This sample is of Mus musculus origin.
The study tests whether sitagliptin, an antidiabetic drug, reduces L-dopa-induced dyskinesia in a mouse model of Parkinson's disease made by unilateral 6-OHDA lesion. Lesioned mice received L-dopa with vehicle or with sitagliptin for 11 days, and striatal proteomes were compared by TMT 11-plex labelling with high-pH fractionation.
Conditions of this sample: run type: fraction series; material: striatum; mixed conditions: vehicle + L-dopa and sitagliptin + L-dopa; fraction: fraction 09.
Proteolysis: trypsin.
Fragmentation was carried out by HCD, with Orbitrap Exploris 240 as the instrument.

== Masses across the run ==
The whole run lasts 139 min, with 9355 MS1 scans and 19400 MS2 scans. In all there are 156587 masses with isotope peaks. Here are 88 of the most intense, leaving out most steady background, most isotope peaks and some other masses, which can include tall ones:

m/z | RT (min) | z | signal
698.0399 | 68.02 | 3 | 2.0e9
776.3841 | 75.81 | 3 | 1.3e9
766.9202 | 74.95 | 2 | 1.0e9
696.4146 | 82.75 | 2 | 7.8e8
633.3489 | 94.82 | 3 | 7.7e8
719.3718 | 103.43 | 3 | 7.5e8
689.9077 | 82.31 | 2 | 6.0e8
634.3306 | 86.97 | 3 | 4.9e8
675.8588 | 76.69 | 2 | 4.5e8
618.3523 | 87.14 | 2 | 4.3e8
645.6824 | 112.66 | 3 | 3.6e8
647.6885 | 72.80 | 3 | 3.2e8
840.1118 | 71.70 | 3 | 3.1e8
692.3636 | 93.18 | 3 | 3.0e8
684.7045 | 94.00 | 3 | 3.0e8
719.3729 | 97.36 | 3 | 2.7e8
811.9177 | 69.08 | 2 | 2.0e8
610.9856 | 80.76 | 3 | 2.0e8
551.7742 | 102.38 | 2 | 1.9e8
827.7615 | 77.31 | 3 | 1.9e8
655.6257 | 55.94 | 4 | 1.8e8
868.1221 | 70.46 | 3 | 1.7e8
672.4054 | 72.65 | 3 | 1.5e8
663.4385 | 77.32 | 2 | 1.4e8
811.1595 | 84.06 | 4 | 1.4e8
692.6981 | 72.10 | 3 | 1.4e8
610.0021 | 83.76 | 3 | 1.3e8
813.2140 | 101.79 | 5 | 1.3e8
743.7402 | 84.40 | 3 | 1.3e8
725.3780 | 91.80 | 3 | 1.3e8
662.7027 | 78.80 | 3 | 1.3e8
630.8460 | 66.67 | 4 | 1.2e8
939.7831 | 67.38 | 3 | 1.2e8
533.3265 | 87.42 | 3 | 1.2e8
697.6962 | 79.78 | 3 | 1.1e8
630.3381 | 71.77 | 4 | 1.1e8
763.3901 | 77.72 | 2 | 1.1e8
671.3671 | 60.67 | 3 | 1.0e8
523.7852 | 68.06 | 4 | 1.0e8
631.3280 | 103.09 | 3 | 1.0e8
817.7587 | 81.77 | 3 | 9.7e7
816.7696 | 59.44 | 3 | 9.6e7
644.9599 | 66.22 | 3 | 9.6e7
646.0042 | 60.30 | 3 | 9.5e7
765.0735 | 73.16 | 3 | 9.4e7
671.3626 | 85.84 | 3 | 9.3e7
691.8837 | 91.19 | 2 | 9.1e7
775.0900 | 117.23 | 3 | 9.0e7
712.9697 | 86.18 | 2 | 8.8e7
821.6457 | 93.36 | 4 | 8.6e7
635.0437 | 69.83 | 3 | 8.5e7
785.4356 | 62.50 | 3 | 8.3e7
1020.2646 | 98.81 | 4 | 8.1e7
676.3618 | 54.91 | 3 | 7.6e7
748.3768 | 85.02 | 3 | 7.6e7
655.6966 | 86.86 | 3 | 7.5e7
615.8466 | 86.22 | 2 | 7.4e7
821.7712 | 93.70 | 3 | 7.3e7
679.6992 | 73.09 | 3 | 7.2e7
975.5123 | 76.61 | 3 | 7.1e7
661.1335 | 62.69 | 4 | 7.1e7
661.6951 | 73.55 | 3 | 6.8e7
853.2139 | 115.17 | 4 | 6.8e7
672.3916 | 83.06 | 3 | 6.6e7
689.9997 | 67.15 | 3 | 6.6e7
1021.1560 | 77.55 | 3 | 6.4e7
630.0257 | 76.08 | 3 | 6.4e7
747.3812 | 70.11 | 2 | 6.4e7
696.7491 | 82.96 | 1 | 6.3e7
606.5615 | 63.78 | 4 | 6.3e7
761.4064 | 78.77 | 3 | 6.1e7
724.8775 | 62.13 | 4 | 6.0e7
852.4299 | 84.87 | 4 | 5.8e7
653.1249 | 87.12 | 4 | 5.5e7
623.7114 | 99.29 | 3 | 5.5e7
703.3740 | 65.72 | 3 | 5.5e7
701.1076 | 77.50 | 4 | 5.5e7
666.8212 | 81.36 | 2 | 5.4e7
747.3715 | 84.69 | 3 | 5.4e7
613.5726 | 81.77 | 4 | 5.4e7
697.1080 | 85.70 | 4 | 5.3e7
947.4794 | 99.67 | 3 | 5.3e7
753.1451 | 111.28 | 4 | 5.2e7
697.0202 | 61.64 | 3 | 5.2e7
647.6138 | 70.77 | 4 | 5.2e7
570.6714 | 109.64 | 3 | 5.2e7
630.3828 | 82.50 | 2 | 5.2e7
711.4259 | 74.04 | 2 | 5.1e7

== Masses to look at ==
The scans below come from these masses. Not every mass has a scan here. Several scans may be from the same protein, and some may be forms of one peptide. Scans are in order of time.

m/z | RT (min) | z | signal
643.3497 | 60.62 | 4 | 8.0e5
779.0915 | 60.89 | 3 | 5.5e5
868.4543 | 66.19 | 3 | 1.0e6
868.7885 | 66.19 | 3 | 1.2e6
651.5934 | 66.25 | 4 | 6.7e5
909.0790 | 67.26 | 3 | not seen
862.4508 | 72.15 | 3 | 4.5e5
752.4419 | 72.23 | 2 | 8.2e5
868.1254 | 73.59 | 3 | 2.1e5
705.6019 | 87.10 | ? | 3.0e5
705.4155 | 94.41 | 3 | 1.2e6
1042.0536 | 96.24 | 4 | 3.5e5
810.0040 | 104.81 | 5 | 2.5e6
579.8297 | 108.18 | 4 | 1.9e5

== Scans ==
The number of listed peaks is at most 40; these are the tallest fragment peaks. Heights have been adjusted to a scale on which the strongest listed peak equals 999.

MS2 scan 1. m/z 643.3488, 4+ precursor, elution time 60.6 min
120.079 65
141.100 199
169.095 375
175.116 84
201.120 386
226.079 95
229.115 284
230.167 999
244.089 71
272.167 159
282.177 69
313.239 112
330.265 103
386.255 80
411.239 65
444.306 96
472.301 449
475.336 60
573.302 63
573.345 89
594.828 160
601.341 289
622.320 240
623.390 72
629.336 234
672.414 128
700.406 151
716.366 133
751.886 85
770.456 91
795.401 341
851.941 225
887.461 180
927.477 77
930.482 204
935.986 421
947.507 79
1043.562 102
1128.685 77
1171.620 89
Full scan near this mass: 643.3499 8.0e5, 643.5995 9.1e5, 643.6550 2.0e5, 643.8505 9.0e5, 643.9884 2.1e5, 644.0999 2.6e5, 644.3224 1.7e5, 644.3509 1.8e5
Proposed sequence: VENK(tmt)PALSANEQLC(cam)FLVRPR (confidence 99%)
Explained peaks: whole tag at 230.17; NK(tmt) internal at 472.30; y16++ at 935.99; a2+ at 201.12; PA internal at 169.10; y13++ at 795.40; ENK(tmt) internal at 601.34; b2+ at 229.12; y14++ at 851.94; y7-NH3+ at 930.48; PA-CO internal at 141.10; y15++ at 887.46; y9++ at 594.83; y2+ at 272.17; b4+ at 700.41; y11++ at 716.37; a4+ at 672.41; y8-NH3+ at 1043.56; NK(tmt)-CO internal at 444.31; EN-H2O internal at 226.08; y6-NH3+ at 770.46; y9-NH3+ at 1171.62; y12++ at 751.89; y1+ at 175.12; y7+ at 947.51; y16-NH3++ at 927.48; y5-NH3+ at 623.39; EN internal at 244.09; PAL internal at 282.18; Imm-F at 120.08; y3-NH3+ at 411.24

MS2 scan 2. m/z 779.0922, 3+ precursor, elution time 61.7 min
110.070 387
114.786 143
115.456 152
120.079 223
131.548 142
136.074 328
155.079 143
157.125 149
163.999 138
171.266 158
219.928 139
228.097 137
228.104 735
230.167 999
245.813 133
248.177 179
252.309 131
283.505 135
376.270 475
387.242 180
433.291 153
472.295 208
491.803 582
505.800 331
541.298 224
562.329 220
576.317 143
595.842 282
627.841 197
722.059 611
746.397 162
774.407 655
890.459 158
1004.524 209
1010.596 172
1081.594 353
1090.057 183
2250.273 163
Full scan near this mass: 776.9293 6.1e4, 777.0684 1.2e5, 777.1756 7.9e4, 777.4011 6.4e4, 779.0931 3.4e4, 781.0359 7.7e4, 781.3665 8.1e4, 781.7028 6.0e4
Proposed sequence: (tmt)-K(tmt)YPYPM(ox)PPLPDEGK(tmt) (confidence 90%)
Explained peaks: whole tag at 230.17; y5+ at 774.41; y1+ at 376.27; y8+ at 1081.59; b4++ at 505.80; Imm-Y at 136.07; y8++ at 541.30; y3+ at 562.33; b6++ at 627.84; b4+ at 1010.60; y2+ at 433.29

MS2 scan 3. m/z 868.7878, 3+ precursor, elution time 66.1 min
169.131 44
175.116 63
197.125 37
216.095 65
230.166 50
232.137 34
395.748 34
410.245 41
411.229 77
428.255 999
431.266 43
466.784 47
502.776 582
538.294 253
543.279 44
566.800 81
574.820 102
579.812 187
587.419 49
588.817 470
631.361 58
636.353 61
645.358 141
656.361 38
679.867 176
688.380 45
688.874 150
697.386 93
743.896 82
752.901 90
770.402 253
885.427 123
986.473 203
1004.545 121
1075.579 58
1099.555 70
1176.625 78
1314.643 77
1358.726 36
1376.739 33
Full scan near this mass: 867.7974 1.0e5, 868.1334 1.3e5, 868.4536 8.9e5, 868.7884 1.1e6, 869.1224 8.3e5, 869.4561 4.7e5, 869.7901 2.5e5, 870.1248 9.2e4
Proposed sequence: (tmt)-K(tmt)AC(cam)ADATLSQITN(deam)NIDPVGR as its M+1 isotope (confidence 90%)
Explained peaks: y4+ at 428.26; b5++ at 502.78; b7++ at 588.82; b6++ at 538.29; y7+ at 770.40; y9+ at 986.47; b7-H2O++ at 579.81; b9-H2O++ at 679.87; b9++ at 688.87; b8++ at 645.36; y8+ at 885.43; b5+ at 1004.55; b10++ at 752.90; b10-H2O++ at 743.90; b7+ at 1176.63; y12+ at 1314.64; y4-NH3+ at 411.23; y10+ at 1099.56; SQ internal at 216.10; y1+ at 175.12; b8-H2O++ at 636.35; b6+ at 1075.58; whole tag at 230.17; b1+ at 587.42; y5+ at 543.28; PV-CO internal at 169.13; y4-H2O+ at 410.25; y6+ at 656.36; PV internal at 197.13; b9-H2O+ at 1358.73; y2+ at 232.14; b9+ at 1376.74

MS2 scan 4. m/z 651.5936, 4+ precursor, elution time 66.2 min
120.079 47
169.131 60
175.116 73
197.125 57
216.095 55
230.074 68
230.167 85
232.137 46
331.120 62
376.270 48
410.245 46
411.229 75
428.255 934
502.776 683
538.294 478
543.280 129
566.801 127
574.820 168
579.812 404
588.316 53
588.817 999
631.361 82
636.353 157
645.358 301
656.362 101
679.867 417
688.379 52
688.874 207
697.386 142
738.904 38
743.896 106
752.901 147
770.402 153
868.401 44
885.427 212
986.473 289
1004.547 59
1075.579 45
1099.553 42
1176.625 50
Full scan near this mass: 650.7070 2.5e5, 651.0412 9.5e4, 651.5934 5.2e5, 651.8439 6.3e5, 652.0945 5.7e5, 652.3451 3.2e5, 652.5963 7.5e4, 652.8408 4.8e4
Proposed sequence: (tmt)-K(tmt)AC(cam)ADATLSQITN(deam)NIDPVGR (confidence 95%)
Explained peaks: b7++ at 588.82; y4+ at 428.26; b5++ at 502.78; b6++ at 538.29; b9-H2O++ at 679.87; b7-H2O++ at 579.81; b8++ at 645.36; y9+ at 986.47; y8+ at 885.43; b9++ at 688.87; b8-H2O++ at 636.35; y7+ at 770.40; b10++ at 752.90; y5+ at 543.28; b10-H2O++ at 743.90; y6+ at 656.36; whole tag at 230.17; y4-NH3+ at 411.23; y1+ at 175.12; N(deam)N internal at 230.07; TN(deam)N internal at 331.12; PV-CO internal at 169.13; b5+ at 1004.55; PV internal at 197.13; SQ internal at 216.10; b7+ at 1176.63; y2+ at 232.14; y4-H2O+ at 410.25; b6+ at 1075.58; y8-NH3+ at 868.40; y10+ at 1099.55

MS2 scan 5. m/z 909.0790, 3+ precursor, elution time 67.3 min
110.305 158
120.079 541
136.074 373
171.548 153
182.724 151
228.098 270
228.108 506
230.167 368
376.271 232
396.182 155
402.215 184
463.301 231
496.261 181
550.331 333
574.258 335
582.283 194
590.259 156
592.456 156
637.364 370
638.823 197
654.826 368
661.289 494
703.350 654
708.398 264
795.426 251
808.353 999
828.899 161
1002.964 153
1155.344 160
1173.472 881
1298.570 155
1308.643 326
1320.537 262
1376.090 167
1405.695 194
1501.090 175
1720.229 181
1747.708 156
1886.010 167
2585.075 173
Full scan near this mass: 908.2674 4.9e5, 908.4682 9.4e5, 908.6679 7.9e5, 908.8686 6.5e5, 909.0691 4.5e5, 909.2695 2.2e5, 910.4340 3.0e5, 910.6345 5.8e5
Proposed sequence: (tmt)-GDGDSFYSDFPPGGSTNSASSSK(tmt) (confidence 99%)
Explained peaks: b6+ at 808.35; b9+ at 1173.47; y13++ at 703.35; Imm-F at 120.08; b5+ at 661.29; Imm-Y at 136.07; y4+ at 637.36; y12++ at 654.83; whole tag at 230.17; b4+ at 574.26; y3+ at 550.33; y12+ at 1308.64; y5+ at 708.40; b10+ at 1320.54; y6+ at 795.43; y1+ at 376.27; y2+ at 463.30; y13+ at 1405.70; b2+ at 402.22; PPGGS internal at 396.18

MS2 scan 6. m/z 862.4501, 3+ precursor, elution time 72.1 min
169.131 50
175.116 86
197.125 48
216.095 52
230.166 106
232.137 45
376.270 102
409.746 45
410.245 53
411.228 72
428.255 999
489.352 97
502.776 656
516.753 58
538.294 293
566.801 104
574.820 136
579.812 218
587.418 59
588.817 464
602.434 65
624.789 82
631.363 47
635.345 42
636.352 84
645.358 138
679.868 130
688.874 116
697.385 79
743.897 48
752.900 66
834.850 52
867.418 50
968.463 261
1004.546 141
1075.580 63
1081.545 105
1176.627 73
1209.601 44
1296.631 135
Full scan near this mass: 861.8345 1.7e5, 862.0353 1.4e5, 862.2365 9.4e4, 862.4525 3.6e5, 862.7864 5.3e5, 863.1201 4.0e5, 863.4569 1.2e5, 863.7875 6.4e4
Proposed sequence: (tmt)-K(tmt)AC(cam)ADATLSQITN(-nh3)NIDPVGR (confidence 35%); (tmt)-K(tmt)AC(cam)ADATLSQITNN(-nh3)IDPVGR (confidence 35%)
The site of the modification is ambiguous.
Explained peaks, assuming the first: y4+ at 428.26; b5++ at 502.78; b7++ at 588.82; b6++ at 538.29; y9+ at 968.46; b7-H2O++ at 579.81; b5+ at 1004.55; b8++ at 645.36; y12+ at 1296.63; b9-H2O++ at 679.87; b9++ at 688.87; whole tag at 230.17; y10+ at 1081.55; y1+ at 175.12; b8-H2O++ at 636.35; b7+ at 1176.63; y4-NH3+ at 411.23; b10++ at 752.90; b6+ at 1075.58; b1+ at 587.42; y4-H2O+ at 410.25; SQ internal at 216.10; y8+ at 867.42; PV-CO internal at 169.13; b10-H2O++ at 743.90; PV internal at 197.13; y2+ at 232.14; b3++ at 409.75; y11+ at 1209.60

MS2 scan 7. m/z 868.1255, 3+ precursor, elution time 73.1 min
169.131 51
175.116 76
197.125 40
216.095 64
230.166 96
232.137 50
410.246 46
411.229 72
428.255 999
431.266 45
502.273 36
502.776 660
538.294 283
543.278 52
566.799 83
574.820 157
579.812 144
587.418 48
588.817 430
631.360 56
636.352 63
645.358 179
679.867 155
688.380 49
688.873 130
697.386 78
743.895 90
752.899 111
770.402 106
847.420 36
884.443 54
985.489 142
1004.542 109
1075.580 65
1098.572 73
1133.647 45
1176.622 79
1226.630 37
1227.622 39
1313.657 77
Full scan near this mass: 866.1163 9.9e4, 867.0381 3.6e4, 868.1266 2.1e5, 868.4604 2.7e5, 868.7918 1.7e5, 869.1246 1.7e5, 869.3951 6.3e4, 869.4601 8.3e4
Against scan 4, this peptide measures about 0.99 Da lighter. Recurring here: scan 4's b8++, b9++, b10++, y1+, y2+, y4+, y5+ and y7+. Shifted by that mass: that scan's y8+ to 884.44, y9+ to 985.49, y10+ to 1098.57.
Proposed sequence: (tmt)-K(tmt)AC(cam)ADATLSQITNNIDPVGR (confidence 99%)
Explained peaks: y4+ at 428.26; b5++ at 502.78; b7++ at 588.82; b6++ at 538.29; b8++ at 645.36; b9-H2O++ at 679.87; b7-H2O++ at 579.81; y9+ at 985.49; b9++ at 688.87; b10++ at 752.90; b5+ at 1004.54; y7+ at 770.40; whole tag at 230.17; b10-H2O++ at 743.90; b7+ at 1176.62; y12+ at 1313.66; y1+ at 175.12; y10+ at 1098.57; y4-NH3+ at 411.23; b6+ at 1075.58; SQ internal at 216.10; b8-H2O++ at 636.35; y8+ at 884.44; y5+ at 543.28; PV-CO internal at 169.13; y2+ at 232.14; b1+ at 587.42; y4-H2O+ at 410.25; PV internal at 197.13; y11+ at 1226.63

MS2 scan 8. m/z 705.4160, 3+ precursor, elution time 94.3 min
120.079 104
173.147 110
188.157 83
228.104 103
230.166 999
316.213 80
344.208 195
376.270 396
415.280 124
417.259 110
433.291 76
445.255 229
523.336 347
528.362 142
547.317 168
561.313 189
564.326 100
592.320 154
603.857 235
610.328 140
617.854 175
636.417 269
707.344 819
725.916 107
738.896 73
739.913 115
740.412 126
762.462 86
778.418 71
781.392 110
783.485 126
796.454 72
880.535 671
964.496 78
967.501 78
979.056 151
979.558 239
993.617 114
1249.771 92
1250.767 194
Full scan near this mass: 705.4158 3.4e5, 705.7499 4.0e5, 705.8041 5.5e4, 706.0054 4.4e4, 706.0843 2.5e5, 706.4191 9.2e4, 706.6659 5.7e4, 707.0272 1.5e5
Proposed sequence: (tmt)-NTFN(deam)GK(tmt)LPFLFK(tmt) (confidence 99%)
Explained peaks: whole tag at 230.17; b4+ at 707.34; y5+ at 880.54; y1+ at 376.27; y2+ at 523.34; y3+ at 636.42; b2+ at 445.26; b1+ at 344.21; b6++ at 561.31; b7++ at 617.85; b3+ at 592.32; GK(tmt)L internal at 528.36; b9++ iso1 at 740.41; y4+ at 783.49; GK(tmt) internal at 415.28; b9++ at 739.91; y6+ at 993.62; a2+ at 417.26; Imm-F at 120.08; a3+ at 564.33; a1+ at 316.21; b10++ at 796.45

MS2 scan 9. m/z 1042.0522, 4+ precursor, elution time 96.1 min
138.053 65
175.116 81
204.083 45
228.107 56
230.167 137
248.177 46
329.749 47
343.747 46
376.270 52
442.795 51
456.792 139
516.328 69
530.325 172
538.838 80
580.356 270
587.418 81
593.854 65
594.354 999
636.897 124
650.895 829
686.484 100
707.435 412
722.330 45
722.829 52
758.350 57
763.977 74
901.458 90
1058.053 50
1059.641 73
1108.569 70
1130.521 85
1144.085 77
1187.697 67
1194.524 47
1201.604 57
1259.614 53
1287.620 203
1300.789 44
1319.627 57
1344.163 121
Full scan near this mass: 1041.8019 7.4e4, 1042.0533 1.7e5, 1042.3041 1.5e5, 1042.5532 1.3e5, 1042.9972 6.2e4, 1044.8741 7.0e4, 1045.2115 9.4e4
Proposed sequence: (tmt)-K(tmt)VPEFQLLIGDDATAQLK(tmt)ESVGGDTEAM(ox)ASALR as its M+1 isotope (confidence 90%)
Explained peaks: b6++ at 594.35; b7++ at 650.90; b8++ at 707.44; y24-CH4SO++ at 1287.62; b5++ at 530.33; b4++ at 456.79; whole tag at 230.17; b2+ at 686.48; y9-CH4SO+ at 901.46; y12-CH4SO+ at 1130.52; b1+ at 587.42; y1+ at 175.12; b9++ at 763.98; b5+ at 1059.64; b6+ at 1187.70; y24++ at 1319.63; y12+ at 1194.52; b2++ at 343.75; b7+ at 1300.79

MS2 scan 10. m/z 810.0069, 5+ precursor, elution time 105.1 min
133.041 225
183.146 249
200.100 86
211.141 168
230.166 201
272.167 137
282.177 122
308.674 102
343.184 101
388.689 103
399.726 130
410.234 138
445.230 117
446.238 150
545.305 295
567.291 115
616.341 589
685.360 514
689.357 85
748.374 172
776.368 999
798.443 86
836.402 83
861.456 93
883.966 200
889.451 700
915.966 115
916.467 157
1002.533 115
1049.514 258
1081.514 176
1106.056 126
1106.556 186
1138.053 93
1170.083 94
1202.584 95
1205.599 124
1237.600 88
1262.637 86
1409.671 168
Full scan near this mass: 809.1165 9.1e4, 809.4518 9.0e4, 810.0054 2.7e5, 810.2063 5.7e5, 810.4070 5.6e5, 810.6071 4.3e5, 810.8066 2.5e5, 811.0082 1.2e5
Proposed sequence: (tmt)-SEVAC(cam)LLASSDPLAQISEDK(tmt)PYAELWM(ox)GTHPR (confidence 90%)
Explained peaks: b5+ at 776.37; b6+ at 889.45; b4+ at 616.34; b3+ at 545.31; y16-CH4SO++ at 1049.51; PL-CO internal at 183.15; Imm-C(cam) at 133.04; whole tag at 230.17; y13-CH4SO++ at 883.97; y17-CH4SO++ iso1 at 1106.56; y16++ at 1081.51; a5+ at 748.37; y12-CH4SO+ at 1409.67; PL internal at 211.14; y13++ iso1 at 916.47; b2+ at 446.24; PLAQ internal at 410.23; y2+ at 272.17; y17-CH4SO++ at 1106.06; y19-CH4SO++ at 1205.60; PLA internal at 282.18; y13++ at 915.97; y5+ at 567.29; b7+ at 1002.53; a6+ at 861.46; y17++ at 1138.05; y19++ at 1237.60; AQ internal at 200.10; SEDK(tmt) internal at 689.36; y7-CH4SO+ at 836.40

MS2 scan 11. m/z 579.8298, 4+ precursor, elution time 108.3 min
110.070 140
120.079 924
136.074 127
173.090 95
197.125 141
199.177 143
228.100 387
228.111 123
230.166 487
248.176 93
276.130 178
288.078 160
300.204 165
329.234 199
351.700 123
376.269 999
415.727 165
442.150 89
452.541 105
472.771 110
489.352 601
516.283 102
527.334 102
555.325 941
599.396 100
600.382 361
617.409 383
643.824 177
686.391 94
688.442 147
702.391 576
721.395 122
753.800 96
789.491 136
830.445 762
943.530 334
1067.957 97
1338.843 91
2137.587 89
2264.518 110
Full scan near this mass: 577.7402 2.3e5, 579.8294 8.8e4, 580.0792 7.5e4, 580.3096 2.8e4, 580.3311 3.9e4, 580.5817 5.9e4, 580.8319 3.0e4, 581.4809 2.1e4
Proposed sequence: (tmt)-VPEFQLLIGDDATAQLK(tmt) (confidence 99%)
Explained peaks: y1+ at 376.27; b3+ at 555.33; Imm-F at 120.08; b5+ at 830.45; y2+ at 489.35; b4+ at 702.39; whole tag at 230.17; y3+ at 617.41; y3-NH3+ at 600.38; b6+ at 943.53; b1+ at 329.23; FQ internal at 276.13; GDD internal at 288.08; y4+ at 688.44; y5+ at 789.49; a3+ at 527.33; y3-H2O+ at 599.40; AT internal at 173.09

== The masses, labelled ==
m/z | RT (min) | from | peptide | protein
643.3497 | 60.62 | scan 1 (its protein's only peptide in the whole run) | VENK(tmt)PALSANEQLC(cam)FLVRPR | Vps33b (rests on one peptide)
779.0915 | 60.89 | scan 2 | (tmt)-K(tmt)YPYPM(ox)PPLPDEGK(tmt) | Adam22
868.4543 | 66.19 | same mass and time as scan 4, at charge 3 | (tmt)-K(tmt)AC(cam)ADATLSQITN(deam)NIDPVGR | Gnb1
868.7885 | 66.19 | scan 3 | (tmt)-K(tmt)AC(cam)ADATLSQITN(deam)NIDPVGR as its M+1 isotope | Gnb1
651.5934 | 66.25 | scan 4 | (tmt)-K(tmt)AC(cam)ADATLSQITN(deam)NIDPVGR | Gnb1
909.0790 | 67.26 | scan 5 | (tmt)-GDGDSFYSDFPPGGSTNSASSSK(tmt) | Adam22
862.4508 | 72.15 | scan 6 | (tmt)-K(tmt)AC(cam)ADATLSQITN(-nh3)NIDPVGR (only a guess) | Gnb1, if the peptide is right
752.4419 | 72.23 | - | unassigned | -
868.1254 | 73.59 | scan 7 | (tmt)-K(tmt)AC(cam)ADATLSQITNNIDPVGR | Gnb1
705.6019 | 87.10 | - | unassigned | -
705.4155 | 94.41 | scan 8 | (tmt)-NTFN(deam)GK(tmt)LPFLFK(tmt) | Mpi
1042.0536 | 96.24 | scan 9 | (tmt)-K(tmt)VPEFQLLIGDDATAQLK(tmt)ESVGGDTEAM(ox)ASALR as its M+1 isotope | Mpi
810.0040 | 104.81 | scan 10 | (tmt)-SEVAC(cam)LLASSDPLAQISEDK(tmt)PYAELWM(ox)GTHPR | Mpi
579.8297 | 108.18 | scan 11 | (tmt)-VPEFQLLIGDDATAQLK(tmt) | Mpi

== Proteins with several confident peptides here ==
- Scans 2 and 5: 2 peptides of Disintegrin and metalloproteinase domain-containing protein 22 (Adam22, Q9R1V6). These scans cover residues 777-799 and 877-890 of its 904 residues.
- Scans 8, 9, 10 and 11: 4 peptides of Mannose-6-phosphate isomerase (Mpi, Q924M7). These scans cover residues 25-56, 88-99 and 163-195 of its 423 residues.